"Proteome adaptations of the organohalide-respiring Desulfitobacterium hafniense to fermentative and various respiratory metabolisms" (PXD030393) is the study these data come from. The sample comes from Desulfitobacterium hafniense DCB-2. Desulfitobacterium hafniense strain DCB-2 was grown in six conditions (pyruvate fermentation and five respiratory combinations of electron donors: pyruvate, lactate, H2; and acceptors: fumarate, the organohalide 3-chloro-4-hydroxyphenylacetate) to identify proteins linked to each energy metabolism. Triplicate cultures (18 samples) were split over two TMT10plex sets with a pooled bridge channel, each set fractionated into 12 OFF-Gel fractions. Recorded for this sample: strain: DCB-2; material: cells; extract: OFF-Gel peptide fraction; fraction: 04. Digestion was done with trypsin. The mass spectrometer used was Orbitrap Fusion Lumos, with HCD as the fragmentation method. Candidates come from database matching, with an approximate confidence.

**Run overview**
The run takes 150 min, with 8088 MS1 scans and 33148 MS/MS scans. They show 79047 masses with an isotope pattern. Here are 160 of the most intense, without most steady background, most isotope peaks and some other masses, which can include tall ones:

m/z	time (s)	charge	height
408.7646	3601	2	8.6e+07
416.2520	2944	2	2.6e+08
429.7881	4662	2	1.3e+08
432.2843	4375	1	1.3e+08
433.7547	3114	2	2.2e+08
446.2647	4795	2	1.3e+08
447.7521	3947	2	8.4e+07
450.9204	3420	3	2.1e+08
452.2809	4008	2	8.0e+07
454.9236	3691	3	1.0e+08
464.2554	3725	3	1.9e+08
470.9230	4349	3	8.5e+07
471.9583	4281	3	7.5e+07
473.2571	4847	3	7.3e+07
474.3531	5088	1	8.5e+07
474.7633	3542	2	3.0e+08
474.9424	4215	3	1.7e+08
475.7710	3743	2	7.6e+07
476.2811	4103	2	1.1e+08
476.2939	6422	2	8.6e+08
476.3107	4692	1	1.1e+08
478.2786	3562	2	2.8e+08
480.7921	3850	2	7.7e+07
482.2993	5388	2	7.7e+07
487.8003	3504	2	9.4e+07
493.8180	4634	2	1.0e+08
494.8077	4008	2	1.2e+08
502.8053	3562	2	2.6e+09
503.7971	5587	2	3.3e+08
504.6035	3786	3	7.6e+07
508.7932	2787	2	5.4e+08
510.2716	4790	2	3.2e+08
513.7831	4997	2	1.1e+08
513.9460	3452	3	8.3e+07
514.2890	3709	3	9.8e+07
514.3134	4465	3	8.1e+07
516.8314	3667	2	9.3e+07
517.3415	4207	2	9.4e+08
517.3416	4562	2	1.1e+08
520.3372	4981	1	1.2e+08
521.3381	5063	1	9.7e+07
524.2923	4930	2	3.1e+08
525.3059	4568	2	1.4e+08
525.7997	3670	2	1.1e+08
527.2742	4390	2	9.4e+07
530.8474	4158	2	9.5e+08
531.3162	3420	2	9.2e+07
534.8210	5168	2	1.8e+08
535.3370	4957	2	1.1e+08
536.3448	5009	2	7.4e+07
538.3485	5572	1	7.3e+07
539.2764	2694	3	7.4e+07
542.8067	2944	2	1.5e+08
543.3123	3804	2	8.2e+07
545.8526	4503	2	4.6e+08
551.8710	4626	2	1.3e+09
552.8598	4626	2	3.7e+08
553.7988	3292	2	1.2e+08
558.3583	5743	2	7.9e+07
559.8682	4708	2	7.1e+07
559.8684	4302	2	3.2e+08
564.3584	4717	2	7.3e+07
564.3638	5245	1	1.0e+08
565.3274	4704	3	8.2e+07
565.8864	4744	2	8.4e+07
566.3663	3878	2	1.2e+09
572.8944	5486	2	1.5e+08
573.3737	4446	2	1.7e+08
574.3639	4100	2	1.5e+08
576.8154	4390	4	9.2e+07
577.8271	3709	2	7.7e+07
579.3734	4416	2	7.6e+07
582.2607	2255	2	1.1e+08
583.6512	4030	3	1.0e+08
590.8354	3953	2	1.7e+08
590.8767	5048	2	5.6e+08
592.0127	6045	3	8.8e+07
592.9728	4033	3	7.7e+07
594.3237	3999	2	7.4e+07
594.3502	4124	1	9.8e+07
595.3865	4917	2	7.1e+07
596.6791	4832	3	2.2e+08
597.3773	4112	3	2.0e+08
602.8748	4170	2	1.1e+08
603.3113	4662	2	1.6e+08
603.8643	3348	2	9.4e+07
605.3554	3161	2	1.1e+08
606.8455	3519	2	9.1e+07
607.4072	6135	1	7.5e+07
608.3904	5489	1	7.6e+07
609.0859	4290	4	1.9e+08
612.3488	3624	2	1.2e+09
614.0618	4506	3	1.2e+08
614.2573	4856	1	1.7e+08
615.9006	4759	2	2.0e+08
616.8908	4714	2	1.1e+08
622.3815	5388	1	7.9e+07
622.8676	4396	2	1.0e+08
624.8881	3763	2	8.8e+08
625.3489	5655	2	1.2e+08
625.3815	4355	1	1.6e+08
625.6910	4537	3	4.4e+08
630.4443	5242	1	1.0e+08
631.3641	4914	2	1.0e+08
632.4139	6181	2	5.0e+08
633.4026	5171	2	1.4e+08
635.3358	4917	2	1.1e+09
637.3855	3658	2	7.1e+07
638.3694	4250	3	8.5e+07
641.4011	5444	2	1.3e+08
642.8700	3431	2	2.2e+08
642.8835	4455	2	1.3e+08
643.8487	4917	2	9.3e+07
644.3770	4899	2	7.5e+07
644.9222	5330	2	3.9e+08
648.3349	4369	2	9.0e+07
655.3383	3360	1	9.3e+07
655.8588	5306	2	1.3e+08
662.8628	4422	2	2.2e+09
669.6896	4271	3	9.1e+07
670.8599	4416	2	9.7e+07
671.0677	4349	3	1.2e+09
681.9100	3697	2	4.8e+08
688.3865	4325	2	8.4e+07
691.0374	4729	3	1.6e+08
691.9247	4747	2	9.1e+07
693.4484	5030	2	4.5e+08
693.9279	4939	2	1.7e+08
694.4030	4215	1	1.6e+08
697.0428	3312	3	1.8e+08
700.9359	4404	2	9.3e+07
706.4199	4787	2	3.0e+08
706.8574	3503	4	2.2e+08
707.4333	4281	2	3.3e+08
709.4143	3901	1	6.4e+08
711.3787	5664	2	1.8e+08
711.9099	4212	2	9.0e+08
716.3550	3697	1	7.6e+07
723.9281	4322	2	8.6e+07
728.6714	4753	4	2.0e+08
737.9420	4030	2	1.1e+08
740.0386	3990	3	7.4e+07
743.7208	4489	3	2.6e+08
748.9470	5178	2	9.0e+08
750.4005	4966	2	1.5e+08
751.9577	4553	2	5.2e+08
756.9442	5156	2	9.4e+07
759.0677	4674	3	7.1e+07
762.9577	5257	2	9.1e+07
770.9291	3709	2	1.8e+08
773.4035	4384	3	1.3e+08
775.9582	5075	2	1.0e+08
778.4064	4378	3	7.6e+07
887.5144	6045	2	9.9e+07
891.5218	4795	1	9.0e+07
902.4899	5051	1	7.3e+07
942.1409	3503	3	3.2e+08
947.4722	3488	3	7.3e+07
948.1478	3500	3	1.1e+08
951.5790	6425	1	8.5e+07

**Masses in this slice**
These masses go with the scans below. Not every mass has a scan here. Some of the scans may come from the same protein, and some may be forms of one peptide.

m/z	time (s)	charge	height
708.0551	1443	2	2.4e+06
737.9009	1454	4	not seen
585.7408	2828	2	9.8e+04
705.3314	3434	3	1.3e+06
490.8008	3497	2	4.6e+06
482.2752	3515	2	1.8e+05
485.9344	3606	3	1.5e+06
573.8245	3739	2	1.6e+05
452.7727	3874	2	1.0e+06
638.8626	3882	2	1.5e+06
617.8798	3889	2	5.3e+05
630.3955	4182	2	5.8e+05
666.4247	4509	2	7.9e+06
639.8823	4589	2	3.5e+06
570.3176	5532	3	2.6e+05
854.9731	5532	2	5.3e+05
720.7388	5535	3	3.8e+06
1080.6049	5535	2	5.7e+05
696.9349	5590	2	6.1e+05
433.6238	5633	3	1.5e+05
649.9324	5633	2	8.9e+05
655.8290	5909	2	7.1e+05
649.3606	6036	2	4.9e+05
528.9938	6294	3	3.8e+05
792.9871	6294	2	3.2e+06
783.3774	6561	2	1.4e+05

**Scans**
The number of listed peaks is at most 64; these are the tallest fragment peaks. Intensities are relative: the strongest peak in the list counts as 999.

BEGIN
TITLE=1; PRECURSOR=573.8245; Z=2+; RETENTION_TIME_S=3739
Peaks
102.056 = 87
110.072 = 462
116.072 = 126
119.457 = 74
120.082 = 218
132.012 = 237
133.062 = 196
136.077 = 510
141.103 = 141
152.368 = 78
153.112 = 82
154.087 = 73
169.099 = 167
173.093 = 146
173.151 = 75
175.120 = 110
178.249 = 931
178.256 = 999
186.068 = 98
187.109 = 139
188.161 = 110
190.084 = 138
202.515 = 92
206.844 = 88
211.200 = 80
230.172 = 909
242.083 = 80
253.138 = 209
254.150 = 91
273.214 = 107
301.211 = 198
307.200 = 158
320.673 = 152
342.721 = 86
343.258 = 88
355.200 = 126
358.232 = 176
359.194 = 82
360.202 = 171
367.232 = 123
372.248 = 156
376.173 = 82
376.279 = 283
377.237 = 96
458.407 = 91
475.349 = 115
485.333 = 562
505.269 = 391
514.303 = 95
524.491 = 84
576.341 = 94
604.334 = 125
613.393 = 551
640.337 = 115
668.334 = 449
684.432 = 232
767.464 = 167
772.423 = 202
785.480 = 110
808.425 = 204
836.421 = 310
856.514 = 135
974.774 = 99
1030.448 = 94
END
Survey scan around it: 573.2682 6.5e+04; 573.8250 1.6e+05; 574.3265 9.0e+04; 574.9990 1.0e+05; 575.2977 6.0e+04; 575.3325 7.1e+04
Likeliest peptide: (+229.16)-AAIQATATGN
Conf.: very high
Other possibilities: n/a
Source protein: Glutamate racemase (murI, B8FVK7)
Assigned peaks:
y1 133.062
y2 190.084
cleaved tag 230.172
a1 273.214
b1 301.211
b2 372.248
b3 485.333
b4 613.393
b5 684.432
b6-H2O 767.464
b6 785.480
b7 856.514

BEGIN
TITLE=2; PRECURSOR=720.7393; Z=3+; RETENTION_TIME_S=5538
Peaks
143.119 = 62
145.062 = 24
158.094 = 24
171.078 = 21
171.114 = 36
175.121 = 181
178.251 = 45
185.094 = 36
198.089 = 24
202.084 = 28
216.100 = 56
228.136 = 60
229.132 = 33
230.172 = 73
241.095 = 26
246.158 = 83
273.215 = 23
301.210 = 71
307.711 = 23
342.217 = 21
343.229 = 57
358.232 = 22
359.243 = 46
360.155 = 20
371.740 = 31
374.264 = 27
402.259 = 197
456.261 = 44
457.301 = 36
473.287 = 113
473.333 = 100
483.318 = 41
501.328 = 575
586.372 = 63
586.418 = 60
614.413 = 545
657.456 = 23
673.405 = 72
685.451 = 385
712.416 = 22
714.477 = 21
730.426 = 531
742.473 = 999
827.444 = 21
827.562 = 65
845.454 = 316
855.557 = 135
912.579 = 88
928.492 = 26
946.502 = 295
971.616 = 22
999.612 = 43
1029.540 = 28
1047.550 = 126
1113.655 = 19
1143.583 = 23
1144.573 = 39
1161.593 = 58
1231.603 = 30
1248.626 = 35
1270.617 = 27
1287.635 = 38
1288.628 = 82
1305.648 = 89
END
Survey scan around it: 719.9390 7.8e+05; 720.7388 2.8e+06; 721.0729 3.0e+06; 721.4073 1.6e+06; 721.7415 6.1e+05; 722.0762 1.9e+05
Likeliest peptide: (+229.16)-ATVIAGIGSNTTDGSINLAR
Conf.: very high
Other possibilities: n/a
Source protein: 4-hydroxy-tetrahydrodipicolinate synthase (dapA, B8FQY8)
Assigned peaks:
int GI-CO 143.119
int GS 145.062
y1-NH3 158.094
int GI 171.114
y1 175.121
int NT-H2O 198.089
int SN 202.084
int NT 216.100
int IN 228.136
y2-NH3 229.132
cleaved tag 230.172
y2 246.158
a1 273.215
b1 301.210
y3-NH3 342.217
y3 359.243
int GSNT 360.155
a2 374.264
b2 402.259
y4-NH3 456.261
y4 473.287
a3 473.333
b3-H2O 483.318
b3 501.328
y5 586.372
a4 586.418
b4 614.413
a5 657.456
y6 673.405
b5 685.451
y7-H2O 712.416
a6 714.477
y7 730.426
b6 742.473
y8-H2O 827.444
a7 827.562
y8 845.454
b7 855.557
b8 912.579
y9-H2O 928.492
y9 946.502
a9 971.616
b9 999.612
y10-H2O 1029.540
y10 1047.550
b10 1113.655
y11-H2O 1143.583
y11-NH3 1144.573
y11 1161.593
y12-NH3 1231.603
y12 1248.626
y13-H2O 1287.635
y13-NH3 1288.628
y13 1305.648

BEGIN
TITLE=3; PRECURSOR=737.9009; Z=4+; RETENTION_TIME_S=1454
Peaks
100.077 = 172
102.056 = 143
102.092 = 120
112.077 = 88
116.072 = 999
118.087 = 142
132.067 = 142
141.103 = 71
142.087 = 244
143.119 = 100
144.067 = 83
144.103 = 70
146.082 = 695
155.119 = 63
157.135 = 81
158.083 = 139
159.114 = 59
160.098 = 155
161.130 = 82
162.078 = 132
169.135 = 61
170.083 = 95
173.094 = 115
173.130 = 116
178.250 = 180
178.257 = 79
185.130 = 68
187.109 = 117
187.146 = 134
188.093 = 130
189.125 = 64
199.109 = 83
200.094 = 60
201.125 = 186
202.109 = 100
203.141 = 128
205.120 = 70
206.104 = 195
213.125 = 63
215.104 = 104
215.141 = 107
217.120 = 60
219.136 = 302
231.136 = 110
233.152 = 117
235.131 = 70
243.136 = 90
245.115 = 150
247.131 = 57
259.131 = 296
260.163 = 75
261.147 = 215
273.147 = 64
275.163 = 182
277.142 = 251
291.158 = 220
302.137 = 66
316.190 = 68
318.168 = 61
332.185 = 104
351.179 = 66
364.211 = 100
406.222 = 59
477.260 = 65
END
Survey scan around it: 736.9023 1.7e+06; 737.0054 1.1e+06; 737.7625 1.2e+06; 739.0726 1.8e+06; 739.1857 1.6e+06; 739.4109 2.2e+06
Likeliest peptide: no reliable match

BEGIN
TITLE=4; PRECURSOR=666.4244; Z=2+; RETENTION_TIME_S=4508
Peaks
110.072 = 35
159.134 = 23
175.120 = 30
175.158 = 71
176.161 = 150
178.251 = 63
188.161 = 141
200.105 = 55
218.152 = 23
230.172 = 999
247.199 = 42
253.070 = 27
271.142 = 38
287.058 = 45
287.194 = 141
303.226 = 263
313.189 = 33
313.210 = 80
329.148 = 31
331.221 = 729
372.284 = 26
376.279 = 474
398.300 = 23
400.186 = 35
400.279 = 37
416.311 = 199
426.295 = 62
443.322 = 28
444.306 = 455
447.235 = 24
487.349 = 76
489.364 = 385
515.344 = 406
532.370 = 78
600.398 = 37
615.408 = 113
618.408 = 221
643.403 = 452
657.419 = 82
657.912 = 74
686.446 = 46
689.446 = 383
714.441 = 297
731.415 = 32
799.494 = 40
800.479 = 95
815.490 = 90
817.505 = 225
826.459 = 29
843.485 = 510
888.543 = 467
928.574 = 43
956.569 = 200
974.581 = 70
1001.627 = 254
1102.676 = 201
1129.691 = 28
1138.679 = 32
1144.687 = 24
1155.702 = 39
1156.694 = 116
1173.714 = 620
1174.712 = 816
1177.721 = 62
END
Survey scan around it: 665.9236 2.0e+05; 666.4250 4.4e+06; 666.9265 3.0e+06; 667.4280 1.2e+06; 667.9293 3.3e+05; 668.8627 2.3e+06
Likeliest peptide: (+229.16)-TIAQAELK(+229.16)
Conf.: very high
Other possibilities: n/a
Source protein: FMN-binding domain protein (Dhaf_0738, B8FW16)
Assigned peaks:
int AQ 200.105
cleaved tag 230.172
int AQA 271.142
a1 303.226
int IAQ 313.189
int QAE 329.148
b1 331.221
y1 376.279
int AQAE 400.186
a2 416.311
b2-H2O 426.295
b2 444.306
a3 487.349
y2 489.364
b3 515.344
y3-H2O 600.398
a4 615.408
y3 618.408
b4 643.403
precursor-H2O^2+ 657.419
precursor-NH3^2+ 657.912
a5 686.446
y4 689.446
b5 714.441
y5-H2O 799.494
y5-NH3 800.479
a6 815.490
y5 817.505
b6-NH3 826.459
b6 843.485
y6 888.543
a7 928.574
b7 956.569
y7 1001.627

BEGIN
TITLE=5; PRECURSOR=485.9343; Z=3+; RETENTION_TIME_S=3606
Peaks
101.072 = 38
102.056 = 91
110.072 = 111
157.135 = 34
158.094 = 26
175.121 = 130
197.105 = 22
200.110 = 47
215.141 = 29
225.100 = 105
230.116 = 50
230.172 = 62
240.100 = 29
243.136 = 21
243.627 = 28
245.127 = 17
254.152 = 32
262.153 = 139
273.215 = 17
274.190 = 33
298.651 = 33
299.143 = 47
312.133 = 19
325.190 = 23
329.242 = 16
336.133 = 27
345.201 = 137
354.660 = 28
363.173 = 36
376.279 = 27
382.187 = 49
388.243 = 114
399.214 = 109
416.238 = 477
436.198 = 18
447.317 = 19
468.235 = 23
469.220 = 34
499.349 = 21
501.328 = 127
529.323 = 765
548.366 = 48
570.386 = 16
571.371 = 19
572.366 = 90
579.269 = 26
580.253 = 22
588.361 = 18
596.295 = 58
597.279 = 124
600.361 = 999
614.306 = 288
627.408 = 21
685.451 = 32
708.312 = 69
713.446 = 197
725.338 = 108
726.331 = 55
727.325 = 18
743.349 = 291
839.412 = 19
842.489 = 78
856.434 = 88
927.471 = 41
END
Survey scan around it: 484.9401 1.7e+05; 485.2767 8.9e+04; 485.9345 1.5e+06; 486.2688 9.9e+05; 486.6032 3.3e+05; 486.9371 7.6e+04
Likeliest peptide: (+229.16)-DALALEQSHSR
Conf.: very high
Other possibilities: n/a
Source protein: Efflux transporter, RND family, MFP subunit (Dhaf_4678, B8FXS4)
Assigned peaks:
Q immonium 101.072
E immonium 102.056
H immonium 110.072
y1-NH3 158.094
y1 175.121
int SH-CO 197.105
y3^2+ 200.110
int LE-CO 215.141
int SH 225.100
cleaved tag 230.172
int LE 243.136
y4^2+ 243.627
y2-NH3 245.127
y2 262.153
y5-H2O^2+ 298.651
y5-NH3^2+ 299.143
int SHS 312.133
b1 345.201
y6-H2O^2+ 363.173
y3-NH3 382.187
a2 388.243
y3 399.214
b2 416.238
y4-H2O 468.235
y4-NH3 469.220
a3 501.328
b3 529.323
a4 572.366
y5-H2O 596.295
y5-NH3 597.279
b4 600.361
y5 614.306
a5 685.451
b5 713.446
y6-H2O 725.338
y6 743.349
y7-NH3 839.412
b6 842.489
y7 856.434
y8 927.471

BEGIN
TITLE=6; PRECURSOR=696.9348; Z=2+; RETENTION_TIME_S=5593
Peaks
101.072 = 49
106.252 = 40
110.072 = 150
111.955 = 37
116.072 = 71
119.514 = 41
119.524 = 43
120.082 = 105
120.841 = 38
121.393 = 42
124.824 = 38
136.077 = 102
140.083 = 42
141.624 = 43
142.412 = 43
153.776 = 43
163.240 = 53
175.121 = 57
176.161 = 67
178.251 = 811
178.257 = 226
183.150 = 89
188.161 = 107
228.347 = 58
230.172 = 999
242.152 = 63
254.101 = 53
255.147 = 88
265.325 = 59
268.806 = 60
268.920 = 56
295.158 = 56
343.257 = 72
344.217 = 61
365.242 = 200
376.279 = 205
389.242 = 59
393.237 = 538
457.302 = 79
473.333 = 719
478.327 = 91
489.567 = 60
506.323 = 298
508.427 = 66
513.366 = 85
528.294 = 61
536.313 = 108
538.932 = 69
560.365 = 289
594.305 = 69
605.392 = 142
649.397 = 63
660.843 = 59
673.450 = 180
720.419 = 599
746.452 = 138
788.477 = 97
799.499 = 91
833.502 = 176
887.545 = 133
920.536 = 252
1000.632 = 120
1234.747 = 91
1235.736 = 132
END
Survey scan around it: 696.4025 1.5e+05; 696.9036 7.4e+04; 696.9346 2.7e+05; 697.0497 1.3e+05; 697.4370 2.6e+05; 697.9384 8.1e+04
Likeliest peptide: (+229.16)-YIVDLSPK(+229.16)
Conf.: very high
Other possibilities: n/a
Source protein: Nicotinate phosphoribosyltransferase (Dhaf_0797, B8FWX4)
Assigned peaks:
Y immonium 136.077
cleaved tag 230.172
a1 365.242
y1 376.279
b1 393.237
y2 473.333
a2 478.327
b2 506.323
y3 560.365
b3 605.392
y4 673.450
b4 720.419
y5 788.477
b5 833.502
y6 887.545
b6 920.536
y7 1000.632

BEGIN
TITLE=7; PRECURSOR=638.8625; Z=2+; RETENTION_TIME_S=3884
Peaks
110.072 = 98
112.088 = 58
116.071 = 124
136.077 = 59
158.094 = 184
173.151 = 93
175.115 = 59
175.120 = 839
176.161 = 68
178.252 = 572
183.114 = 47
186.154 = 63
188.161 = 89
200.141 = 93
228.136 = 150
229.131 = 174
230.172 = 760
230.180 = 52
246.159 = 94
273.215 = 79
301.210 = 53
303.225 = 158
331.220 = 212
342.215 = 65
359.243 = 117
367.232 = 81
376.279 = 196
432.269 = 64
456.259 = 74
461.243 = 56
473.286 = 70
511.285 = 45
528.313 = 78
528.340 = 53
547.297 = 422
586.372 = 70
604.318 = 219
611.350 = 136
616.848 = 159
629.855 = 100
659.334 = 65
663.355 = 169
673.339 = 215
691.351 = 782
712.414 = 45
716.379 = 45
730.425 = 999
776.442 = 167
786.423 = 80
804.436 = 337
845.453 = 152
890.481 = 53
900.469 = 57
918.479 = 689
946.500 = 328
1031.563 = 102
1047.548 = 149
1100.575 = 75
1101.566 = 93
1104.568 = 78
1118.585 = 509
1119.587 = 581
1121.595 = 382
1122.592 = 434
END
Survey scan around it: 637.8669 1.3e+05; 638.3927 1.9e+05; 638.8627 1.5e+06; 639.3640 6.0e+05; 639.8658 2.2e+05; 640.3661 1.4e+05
Against scan 2, this peptide measures about 883.49 Da lighter. The peaks in common include scan 2's y1, y2, y3, y4, y5, y7, y8 and y9.
Likeliest peptide: (+229.16)-TTDGSINLAR
Conf.: very high
Other possibilities: n/a
Source protein: 4-hydroxy-tetrahydrodipicolinate synthase (dapA, B8FQY8)
Assigned peaks:
R-NH3 immonium 112.088
y1-NH3 158.094
y1 175.120
int IN-CO 200.141
int IN 228.136
y2-NH3 229.131
cleaved tag 230.172
y2 246.159
a1 303.225
b1 331.220
y3-NH3 342.215
y3 359.243
b2 432.269
y4-NH3 456.259
y4 473.286
b3 547.297
y5 586.372
b4 604.318
precursor-H2O^2+ 629.855
a5 663.355
b5-H2O 673.339
b5 691.351
y7-H2O 712.414
y7 730.425
a6 776.442
b6-H2O 786.423
b6 804.436
y8 845.453
a7 890.481
b7-H2O 900.469
b7 918.479
y9 946.500
b8 1031.563

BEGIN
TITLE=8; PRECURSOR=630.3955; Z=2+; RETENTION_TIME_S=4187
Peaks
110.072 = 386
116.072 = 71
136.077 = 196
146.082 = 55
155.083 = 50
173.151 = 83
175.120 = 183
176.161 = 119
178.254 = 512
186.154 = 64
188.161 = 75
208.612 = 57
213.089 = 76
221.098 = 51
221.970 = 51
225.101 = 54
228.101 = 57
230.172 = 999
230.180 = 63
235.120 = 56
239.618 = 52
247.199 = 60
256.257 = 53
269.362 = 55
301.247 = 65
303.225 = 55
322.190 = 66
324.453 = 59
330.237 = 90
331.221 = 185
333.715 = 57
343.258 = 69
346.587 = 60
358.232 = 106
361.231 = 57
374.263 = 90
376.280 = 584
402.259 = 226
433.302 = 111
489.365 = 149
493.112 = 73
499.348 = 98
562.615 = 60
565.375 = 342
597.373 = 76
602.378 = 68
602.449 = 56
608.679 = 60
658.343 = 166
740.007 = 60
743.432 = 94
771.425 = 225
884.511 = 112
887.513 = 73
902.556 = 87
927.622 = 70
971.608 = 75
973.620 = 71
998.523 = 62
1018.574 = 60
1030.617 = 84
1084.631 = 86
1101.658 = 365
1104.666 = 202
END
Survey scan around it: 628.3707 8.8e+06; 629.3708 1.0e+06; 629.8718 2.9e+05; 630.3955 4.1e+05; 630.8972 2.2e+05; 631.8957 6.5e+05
Likeliest peptide: (+229.16)-QGENLLK(+229.16)
Conf.: moderate
Other possibilities: (+229.16)-QGENLIK(+229.16) (very low)
I/L variants: identical fragment masses.
Source protein: O-antigen polymerase (Dhaf_4498, B8FWK1), if the peptide is right
Assigned peaks under the best match:
cleaved tag 230.172
a1 330.237
b1 358.232
y1 376.280
y2 489.365
y3 602.449
b4 658.343
a5 743.432
b5 771.425
b6 884.511
y6 902.556

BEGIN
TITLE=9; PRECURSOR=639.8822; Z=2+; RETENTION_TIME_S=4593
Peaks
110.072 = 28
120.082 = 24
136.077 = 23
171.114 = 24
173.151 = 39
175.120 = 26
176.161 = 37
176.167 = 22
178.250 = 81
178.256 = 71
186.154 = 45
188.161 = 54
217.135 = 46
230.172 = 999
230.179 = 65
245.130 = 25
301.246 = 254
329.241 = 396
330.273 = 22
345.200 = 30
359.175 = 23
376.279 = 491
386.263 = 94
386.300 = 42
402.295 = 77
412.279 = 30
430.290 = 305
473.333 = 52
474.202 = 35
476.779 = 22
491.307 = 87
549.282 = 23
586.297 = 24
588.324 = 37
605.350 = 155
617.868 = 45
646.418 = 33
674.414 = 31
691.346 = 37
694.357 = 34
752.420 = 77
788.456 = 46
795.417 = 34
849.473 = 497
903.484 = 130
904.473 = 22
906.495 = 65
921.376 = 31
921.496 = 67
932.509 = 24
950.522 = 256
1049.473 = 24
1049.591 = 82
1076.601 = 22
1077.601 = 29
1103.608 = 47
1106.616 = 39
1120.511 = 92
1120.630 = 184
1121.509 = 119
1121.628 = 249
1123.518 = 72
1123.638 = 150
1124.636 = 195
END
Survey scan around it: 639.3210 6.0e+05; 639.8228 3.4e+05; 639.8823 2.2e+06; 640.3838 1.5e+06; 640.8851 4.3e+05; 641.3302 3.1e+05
Likeliest peptide: (+229.16)-VTPFNDK(+229.16)
Conf.: very high
Other possibilities: n/a
Source protein: 4-hydroxy-tetrahydrodipicolinate synthase (dapA, B8FQY8)
Assigned peaks:
F immonium 120.082
int PF-CO 217.135
cleaved tag 230.172
int PF 245.130
a1 301.246
b1 329.241
int PFN 359.175
y1 376.279
a2 402.295
b2-H2O 412.279
b2 430.290
int PFND 474.202
y2 491.307
y3-NH3 588.324
y3 605.350
a4 646.418
b4 674.414
y4 752.420
b5 788.456
y5 849.473
b6 903.484
y6-H2O 932.509
y6 950.522

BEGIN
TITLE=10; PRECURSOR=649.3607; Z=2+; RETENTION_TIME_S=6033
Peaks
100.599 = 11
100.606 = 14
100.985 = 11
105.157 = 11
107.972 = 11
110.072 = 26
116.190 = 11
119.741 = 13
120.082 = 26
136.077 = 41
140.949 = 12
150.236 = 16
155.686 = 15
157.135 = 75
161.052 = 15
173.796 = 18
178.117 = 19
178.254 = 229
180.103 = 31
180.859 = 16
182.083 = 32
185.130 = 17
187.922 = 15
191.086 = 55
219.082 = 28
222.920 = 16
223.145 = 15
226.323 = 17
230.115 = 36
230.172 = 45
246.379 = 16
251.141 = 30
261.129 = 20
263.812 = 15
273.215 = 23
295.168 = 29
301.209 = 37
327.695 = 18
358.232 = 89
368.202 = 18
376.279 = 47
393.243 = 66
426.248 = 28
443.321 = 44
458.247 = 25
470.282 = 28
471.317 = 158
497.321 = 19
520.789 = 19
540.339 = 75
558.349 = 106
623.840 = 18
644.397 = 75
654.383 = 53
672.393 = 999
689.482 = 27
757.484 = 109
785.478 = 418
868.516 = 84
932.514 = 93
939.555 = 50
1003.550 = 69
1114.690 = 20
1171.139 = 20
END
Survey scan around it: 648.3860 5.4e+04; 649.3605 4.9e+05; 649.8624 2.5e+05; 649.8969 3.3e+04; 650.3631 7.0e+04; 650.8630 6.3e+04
Likeliest peptide: (+229.16)-AGISNLM(+15.99)AIY
Conf.: very high
Other possibilities: n/a
Source protein: Tryptophan--tRNA ligase (trpS, B8FS34)
Assigned peaks:
Y immonium 136.077
int AI-CO 157.135
y1 182.083
int AI 185.130
int M(+15.99)A-CO 191.086
int M(+15.99)A 219.082
cleaved tag 230.172
int LM(+15.99) 261.129
a1 273.215
y2 295.168
b1 301.209
b2 358.232
a3 443.321
b3 471.317
b4-H2O 540.339
b4 558.349
a5 644.397
b5-H2O 654.383
b5 672.393
a6 757.484
b6 785.478
b7-CH4SO 868.516
b7 932.514
b8-CH4SO 939.555
b8 1003.550

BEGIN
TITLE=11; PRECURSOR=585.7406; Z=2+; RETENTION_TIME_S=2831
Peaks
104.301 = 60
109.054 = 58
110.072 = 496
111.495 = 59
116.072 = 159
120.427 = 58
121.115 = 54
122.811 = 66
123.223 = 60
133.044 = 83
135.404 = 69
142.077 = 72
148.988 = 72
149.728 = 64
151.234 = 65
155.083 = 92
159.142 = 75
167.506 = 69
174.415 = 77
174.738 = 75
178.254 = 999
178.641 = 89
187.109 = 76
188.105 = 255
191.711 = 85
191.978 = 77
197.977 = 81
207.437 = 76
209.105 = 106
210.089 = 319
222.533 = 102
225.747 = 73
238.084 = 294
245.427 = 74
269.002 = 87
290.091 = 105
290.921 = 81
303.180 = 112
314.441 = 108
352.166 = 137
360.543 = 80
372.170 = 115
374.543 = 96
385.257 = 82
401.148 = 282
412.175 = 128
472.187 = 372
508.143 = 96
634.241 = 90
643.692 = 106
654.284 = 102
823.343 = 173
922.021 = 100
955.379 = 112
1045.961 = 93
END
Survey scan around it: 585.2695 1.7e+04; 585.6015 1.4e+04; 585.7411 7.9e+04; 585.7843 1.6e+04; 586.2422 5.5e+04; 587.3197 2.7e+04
Likeliest peptide: unassigned

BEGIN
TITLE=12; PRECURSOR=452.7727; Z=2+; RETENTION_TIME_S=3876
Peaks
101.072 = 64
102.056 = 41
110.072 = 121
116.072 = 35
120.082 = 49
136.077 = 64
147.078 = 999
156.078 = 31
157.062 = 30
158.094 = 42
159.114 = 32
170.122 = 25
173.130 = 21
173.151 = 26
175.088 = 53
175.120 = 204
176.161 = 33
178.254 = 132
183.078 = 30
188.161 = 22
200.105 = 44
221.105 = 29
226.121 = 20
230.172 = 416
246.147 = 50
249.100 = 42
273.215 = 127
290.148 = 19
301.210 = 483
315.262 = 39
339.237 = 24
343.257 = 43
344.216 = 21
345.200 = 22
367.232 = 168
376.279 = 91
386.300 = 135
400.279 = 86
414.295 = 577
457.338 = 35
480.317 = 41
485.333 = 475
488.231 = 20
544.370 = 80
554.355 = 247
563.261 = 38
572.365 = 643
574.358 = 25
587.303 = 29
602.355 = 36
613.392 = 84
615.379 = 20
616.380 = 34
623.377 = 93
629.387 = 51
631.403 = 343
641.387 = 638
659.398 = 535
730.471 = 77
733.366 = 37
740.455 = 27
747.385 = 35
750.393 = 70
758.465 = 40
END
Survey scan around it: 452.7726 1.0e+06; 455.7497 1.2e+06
Likeliest peptide: (+229.16)-AIASSVQ
Conf.: very high
Other possibilities: n/a
Source protein: FMN-binding domain protein (Dhaf_0738, B8FW16)
Assigned peaks:
Q immonium 101.072
y1 147.078
cleaved tag 230.172
y2 246.147
a1 273.215
b1 301.210
a2 386.300
b2 414.295
a3 457.338
b3 485.333
a4 544.370
b4-H2O 554.355
b4 572.365
y6-NH3 587.303
a5 631.403
b5-H2O 641.387
b5 659.398
a6 730.471
b6-H2O 740.455
b6 758.465

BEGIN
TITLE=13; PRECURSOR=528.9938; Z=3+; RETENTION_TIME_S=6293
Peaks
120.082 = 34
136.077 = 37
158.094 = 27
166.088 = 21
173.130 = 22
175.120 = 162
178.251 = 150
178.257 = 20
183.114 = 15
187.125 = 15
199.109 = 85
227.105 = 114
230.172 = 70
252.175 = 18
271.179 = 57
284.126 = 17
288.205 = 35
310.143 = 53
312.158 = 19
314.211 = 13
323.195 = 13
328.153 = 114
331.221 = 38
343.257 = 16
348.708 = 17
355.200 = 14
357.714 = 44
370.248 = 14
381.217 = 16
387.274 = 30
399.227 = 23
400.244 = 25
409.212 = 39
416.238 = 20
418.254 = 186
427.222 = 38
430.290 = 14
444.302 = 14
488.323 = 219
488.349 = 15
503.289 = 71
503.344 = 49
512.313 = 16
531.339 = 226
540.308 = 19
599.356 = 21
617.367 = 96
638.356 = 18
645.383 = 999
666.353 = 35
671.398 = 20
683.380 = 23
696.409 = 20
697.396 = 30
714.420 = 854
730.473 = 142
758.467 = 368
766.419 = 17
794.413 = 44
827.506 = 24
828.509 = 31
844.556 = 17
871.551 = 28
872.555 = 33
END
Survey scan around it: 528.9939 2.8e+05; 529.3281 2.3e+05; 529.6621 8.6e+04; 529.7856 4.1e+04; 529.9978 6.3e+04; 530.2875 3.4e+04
Likeliest peptide: (+229.16)-TSINLLPETVLR
Conf.: very high
Other possibilities: n/a
Source protein: 4-hydroxy-tetrahydrodipicolinate synthase (dapA, B8FQY8)
Assigned peaks:
y1-NH3 158.094
y1 175.120
int PE-CO 199.109
int PE 227.105
cleaved tag 230.172
y2-NH3 271.179
y2 288.205
int PET-H2O 310.143
int TVL 314.211
int PET 328.153
b1 331.221
y6-H2O^2+ 348.708
y6^2+ 357.714
y3-NH3 370.248
y3 387.274
b2-H2O 400.244
b2 418.254
int PETV 427.222
y4 488.323
a3 503.344
b3 531.339
int PETVL 540.308
y5-H2O 599.356
y5 617.367
b4 645.383
y6-H2O 696.409
y6-NH3 697.396
y6 714.420
a5 730.473
b5 758.467
y7 827.506
b6 871.551

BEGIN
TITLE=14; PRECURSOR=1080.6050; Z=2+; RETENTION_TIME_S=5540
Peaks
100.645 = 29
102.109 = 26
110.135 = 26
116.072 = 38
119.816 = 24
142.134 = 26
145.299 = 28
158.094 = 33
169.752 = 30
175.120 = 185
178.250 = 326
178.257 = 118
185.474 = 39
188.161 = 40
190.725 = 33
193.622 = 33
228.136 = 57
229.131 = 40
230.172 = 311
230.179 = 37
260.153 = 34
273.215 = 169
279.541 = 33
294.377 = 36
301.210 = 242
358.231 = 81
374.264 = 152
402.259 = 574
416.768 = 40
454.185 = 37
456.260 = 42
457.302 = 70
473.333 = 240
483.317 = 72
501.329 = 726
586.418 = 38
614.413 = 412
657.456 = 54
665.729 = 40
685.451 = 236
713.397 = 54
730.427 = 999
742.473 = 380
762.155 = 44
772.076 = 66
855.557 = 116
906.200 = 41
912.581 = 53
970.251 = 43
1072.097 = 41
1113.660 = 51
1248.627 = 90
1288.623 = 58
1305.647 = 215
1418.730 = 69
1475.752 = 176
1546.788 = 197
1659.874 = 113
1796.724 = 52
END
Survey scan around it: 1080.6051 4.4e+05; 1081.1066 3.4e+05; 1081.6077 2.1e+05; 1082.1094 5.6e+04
The same neutral mass as scan 2, in a different charge state and at about the same time. The peaks in common include that scan's b6, b7, b8, b10, y1, y7, y12 and y13.
Likeliest peptide: (+229.16)-ATVIAGIGSNTTDGSINLAR
Conf.: very high
Other possibilities: n/a
Source protein: 4-hydroxy-tetrahydrodipicolinate synthase (dapA, B8FQY8)
Assigned peaks:
y1-NH3 158.094
y1 175.120
int IN 228.136
y2-NH3 229.131
cleaved tag 230.172
a1 273.215
b1 301.210
a2 374.264
b2 402.259
y4-NH3 456.260
a3 473.333
b3-H2O 483.317
b3 501.329
a4 586.418
b4 614.413
a5 657.456
b5 685.451
y7-NH3 713.397
y7 730.427
b6 742.473
b7 855.557
b8 912.581
precursor-NH3^2+ 1072.097
b10 1113.660
y12 1248.627
y13-NH3 1288.623
y13 1305.647
y14 1418.730
y15 1475.752
y16 1546.788
y17 1659.874

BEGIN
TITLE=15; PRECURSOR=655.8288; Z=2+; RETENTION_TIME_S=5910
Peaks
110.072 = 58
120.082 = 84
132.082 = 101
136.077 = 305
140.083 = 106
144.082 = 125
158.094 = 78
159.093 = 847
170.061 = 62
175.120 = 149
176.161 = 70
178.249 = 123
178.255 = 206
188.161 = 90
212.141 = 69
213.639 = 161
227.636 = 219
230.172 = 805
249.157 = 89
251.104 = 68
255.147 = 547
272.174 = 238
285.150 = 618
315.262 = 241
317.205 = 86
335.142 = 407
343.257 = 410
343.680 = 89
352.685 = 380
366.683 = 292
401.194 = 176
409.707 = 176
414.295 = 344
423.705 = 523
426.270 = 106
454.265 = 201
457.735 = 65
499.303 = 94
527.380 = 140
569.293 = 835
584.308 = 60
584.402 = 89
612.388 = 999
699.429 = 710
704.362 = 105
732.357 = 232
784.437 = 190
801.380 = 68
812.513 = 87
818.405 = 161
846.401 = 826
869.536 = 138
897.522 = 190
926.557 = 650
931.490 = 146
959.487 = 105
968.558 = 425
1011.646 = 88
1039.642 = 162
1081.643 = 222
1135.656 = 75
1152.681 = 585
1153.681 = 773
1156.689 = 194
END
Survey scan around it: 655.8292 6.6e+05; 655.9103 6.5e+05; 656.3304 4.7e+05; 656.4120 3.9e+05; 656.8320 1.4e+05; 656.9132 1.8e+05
Likeliest peptide: (+229.16)-SHDYNIWF
Conf.: high
Other possibilities: n/a
Source protein: siroheme decarboxylase (Dhaf_3349, B8G2L7)
Assigned peaks:
H immonium 110.072
F immonium 120.082
Y immonium 136.077
W immonium 159.093
cleaved tag 230.172
b1 317.205
b4^2+ 366.683
b5^2+ 423.705
a2 426.270
b2 454.265
b3 569.293
a4 704.362
b4 732.357
a5 818.405
b5 846.401
a6 931.490
b6 959.487

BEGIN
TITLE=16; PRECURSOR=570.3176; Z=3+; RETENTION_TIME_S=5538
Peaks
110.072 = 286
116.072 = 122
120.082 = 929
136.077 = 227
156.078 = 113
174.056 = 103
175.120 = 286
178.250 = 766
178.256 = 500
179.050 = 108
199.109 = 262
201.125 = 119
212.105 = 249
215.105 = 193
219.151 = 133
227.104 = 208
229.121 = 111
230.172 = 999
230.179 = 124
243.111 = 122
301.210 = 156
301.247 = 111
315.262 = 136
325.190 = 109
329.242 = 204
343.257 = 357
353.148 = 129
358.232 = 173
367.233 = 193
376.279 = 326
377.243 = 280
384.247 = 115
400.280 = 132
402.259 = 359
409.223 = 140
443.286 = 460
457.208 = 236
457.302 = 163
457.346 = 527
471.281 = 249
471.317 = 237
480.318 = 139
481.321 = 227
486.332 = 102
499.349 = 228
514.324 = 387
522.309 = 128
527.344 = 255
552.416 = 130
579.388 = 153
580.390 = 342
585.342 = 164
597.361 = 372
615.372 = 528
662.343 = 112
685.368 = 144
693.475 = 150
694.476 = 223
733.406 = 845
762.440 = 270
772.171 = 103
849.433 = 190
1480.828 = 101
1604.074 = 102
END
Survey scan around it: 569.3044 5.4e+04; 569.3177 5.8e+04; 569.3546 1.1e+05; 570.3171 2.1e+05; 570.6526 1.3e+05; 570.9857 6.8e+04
Likeliest peptide: (+229.16)-VNATFVDPNIYAR
Conf.: very high
Other possibilities: n/a
Source protein: O-antigen polymerase (Dhaf_4498, B8FWK1)
Assigned peaks:
F immonium 120.082
Y immonium 136.077
y1 175.120
cleaved tag 230.172
a1 301.247
int PNI 325.190
b1 329.242
y3 409.223
b2 443.286
a3 486.332
b3 514.324
y4 522.309
b4-H2O 597.361
b4 615.372
y6 733.406
b5 762.440

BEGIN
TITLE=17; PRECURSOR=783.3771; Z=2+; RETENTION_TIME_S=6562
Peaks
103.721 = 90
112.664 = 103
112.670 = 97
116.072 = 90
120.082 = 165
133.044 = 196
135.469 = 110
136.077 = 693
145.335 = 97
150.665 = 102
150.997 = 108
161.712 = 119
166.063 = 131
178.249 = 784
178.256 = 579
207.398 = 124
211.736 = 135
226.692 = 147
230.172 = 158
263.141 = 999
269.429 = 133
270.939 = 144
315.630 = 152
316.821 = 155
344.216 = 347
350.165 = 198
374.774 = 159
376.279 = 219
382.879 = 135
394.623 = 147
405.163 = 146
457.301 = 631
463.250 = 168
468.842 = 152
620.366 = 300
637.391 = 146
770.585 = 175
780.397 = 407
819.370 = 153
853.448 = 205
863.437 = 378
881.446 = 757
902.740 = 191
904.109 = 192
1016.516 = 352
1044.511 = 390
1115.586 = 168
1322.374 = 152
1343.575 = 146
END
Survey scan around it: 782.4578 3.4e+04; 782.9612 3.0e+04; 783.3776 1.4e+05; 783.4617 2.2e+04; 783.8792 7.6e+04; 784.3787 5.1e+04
Likeliest peptide: (+229.16)-NLYC(+57.02)TYVC(+57.02)PF
Conf.: very high
Other possibilities: n/a
Source protein: FMN-binding domain protein (Dhaf_0738, B8FW16)
Assigned peaks:
F immonium 120.082
C(cam) immonium 133.044
Y immonium 136.077
cleaved tag 230.172
y2 263.141
b1 344.216
y3-H2O 405.163
b2 457.301
b3 620.366
b4 780.397
a5 853.448
b5-H2O 863.437
b5 881.446
a6 1016.516
b6 1044.511

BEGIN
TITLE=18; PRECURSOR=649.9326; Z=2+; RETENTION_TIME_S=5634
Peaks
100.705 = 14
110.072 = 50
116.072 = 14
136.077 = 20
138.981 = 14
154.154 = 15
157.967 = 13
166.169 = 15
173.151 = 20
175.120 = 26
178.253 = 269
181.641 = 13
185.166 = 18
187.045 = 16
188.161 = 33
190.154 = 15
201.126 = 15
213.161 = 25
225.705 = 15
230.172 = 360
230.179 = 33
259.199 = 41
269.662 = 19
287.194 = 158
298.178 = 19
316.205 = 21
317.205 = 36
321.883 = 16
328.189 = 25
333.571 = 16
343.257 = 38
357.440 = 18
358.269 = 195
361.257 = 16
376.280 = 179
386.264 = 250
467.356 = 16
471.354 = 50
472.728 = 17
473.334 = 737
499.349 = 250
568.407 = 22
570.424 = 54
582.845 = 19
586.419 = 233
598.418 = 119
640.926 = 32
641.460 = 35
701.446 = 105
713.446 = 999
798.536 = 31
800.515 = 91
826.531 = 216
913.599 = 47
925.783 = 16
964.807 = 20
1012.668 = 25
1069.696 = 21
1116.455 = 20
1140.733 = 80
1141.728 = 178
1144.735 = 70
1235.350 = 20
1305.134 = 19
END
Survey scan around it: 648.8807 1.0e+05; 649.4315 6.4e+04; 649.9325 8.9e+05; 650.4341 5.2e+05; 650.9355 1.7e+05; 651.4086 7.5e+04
Likeliest peptide: (+229.16)-GVLVDIPK(+229.16)
Conf.: very high
Other possibilities: n/a
Source protein: 4Fe-4S ferredoxin iron-sulfur binding domain protein (Dhaf_4620, B8FXM0)
Assigned peaks:
int VL-CO 185.166
int VL 213.161
cleaved tag 230.172
a1 259.199
b1 287.194
int LVD 328.189
a2 358.269
y1 376.280
b2 386.264
a3 471.354
y2 473.334
b3 499.349
y3-H2O 568.407
a4 570.424
y3 586.419
b4 598.418
precursor-H2O^2+ 640.926
y4 701.446
b5 713.446
a6 798.536
y5 800.515
b6 826.531
y6 913.599
y7 1012.668

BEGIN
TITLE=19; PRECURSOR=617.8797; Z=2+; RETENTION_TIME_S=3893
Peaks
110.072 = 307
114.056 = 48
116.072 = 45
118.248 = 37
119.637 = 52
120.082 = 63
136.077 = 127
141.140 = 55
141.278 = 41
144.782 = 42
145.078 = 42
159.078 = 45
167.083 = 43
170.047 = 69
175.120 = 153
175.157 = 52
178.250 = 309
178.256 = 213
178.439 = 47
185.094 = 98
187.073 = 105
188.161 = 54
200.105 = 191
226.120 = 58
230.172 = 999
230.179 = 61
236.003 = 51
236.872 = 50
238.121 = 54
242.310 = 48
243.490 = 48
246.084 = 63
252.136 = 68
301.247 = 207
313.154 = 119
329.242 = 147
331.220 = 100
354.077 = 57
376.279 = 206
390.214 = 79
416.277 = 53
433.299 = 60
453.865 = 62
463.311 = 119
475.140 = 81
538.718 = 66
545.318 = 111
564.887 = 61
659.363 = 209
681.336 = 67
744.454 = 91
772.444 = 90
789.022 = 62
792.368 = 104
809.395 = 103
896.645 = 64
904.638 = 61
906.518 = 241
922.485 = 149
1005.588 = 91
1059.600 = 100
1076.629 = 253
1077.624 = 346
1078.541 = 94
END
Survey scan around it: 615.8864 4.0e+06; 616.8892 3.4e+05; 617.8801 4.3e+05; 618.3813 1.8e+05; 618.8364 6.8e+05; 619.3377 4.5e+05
Likeliest peptide: (+229.16)-VSENISK(+229.16)
Conf.: moderate
Other possibilities: n/a
Source protein: Nicotinate phosphoribosyltransferase (Dhaf_0797, B8FWX4), if the peptide is right
Assigned peaks:
cleaved tag 230.172
a1 301.247
b1 329.242
y1 376.279
b2 416.277
y2 463.311
b3 545.318
b4 659.363
a5 744.454
b5 772.444
y6 906.518

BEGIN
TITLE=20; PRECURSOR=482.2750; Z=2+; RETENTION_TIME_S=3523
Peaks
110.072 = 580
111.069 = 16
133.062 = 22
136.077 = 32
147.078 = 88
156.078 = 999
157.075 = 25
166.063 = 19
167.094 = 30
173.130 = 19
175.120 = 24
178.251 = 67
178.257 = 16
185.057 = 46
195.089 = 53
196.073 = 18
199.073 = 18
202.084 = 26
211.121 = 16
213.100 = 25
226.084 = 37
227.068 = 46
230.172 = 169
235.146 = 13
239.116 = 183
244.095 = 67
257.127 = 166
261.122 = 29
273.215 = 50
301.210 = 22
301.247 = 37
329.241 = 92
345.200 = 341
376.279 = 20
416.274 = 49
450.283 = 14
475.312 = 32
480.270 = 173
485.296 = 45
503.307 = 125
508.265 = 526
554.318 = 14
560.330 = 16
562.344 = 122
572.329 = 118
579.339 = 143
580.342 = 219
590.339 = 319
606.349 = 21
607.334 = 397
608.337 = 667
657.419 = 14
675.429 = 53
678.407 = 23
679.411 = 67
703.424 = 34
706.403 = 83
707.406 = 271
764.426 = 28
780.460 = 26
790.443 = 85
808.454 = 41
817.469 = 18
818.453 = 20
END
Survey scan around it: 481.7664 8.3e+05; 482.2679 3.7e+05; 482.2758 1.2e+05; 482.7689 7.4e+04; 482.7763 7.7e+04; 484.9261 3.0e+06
Likeliest peptide: (+229.16)-VSSSINQ
Conf.: high
Other possibilities: n/a
Source protein: ABC transporter related (Dhaf_2922, B8FYM2)
Assigned peaks:
y1 147.078
cleaved tag 230.172
y2-NH3 244.095
y2 261.122
a1 301.247
b1 329.241
b2 416.274
a3 475.312
b3-H2O 485.296
b3 503.307
a4 562.344
b4-H2O 572.329
b4 590.339
a5 675.429
b5 703.424
b6 817.469

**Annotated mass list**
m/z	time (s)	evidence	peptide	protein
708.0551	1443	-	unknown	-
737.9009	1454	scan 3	unknown	-
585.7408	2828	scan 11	unknown	-
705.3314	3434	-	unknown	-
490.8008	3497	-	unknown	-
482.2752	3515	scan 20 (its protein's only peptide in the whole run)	(+229.16)-VSSSINQ	ABC transporter related (B8FYM2) (rests on one peptide)
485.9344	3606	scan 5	(+229.16)-DALALEQSHSR	Efflux transporter, RND family, MFP subunit (B8FXS4)
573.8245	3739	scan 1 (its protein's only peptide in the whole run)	(+229.16)-AAIQATATGN	murI (rests on one peptide)
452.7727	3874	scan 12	(+229.16)-AIASSVQ	FMN-binding domain protein (B8FW16)
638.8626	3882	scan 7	(+229.16)-TTDGSINLAR	dapA
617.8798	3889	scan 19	(+229.16)-VSENISK(+229.16) (uncertain)	Nicotinate phosphoribosyltransferase (B8FWX4), if the peptide is right
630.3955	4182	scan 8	(+229.16)-QGENLLK(+229.16) (uncertain)	O-antigen polymerase (B8FWK1), if the peptide is right
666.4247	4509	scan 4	(+229.16)-TIAQAELK(+229.16)	FMN-binding domain protein (B8FW16)
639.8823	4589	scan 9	(+229.16)-VTPFNDK(+229.16)	dapA
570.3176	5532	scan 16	(+229.16)-VNATFVDPNIYAR	O-antigen polymerase (B8FWK1)
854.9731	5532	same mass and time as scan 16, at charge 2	(+229.16)-VNATFVDPNIYAR	O-antigen polymerase (B8FWK1)
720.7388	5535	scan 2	(+229.16)-ATVIAGIGSNTTDGSINLAR	dapA
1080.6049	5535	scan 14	(+229.16)-ATVIAGIGSNTTDGSINLAR	dapA
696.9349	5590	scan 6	(+229.16)-YIVDLSPK(+229.16)	Nicotinate phosphoribosyltransferase (B8FWX4)
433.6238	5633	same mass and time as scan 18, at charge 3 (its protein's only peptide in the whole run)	(+229.16)-GVLVDIPK(+229.16)	4Fe-4S ferredoxin iron-sulfur binding domain protein (B8FXM0) (rests on one peptide)
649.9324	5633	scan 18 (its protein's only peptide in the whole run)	(+229.16)-GVLVDIPK(+229.16)	4Fe-4S ferredoxin iron-sulfur binding domain protein (B8FXM0) (rests on one peptide)
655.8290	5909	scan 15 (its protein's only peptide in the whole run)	(+229.16)-SHDYNIWF	siroheme decarboxylase (B8G2L7) (rests on one peptide)
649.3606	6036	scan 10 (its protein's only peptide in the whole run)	(+229.16)-AGISNLM(+15.99)AIY	trpS (rests on one peptide)
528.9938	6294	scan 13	(+229.16)-TSINLLPETVLR	dapA
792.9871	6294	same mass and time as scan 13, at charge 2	(+229.16)-TSINLLPETVLR	dapA
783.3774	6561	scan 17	(+229.16)-NLYC(+57.02)TYVC(+57.02)PF	FMN-binding domain protein (B8FW16)

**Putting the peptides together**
- Scans 2, 7, 9, 13 and 14: 4 peptides of 4-hydroxy-tetrahydrodipicolinate synthase (dapA, B8FQY8). These scans cover residues 11-17, 72-91 and 140-151 of its 291 residues.
- Scans 4, 12 and 17: 3 peptides of FMN-binding domain protein (Dhaf_0738, B8FW16). These scans cover residues 144-150, 155-162 and 259-268 of its 392 residues.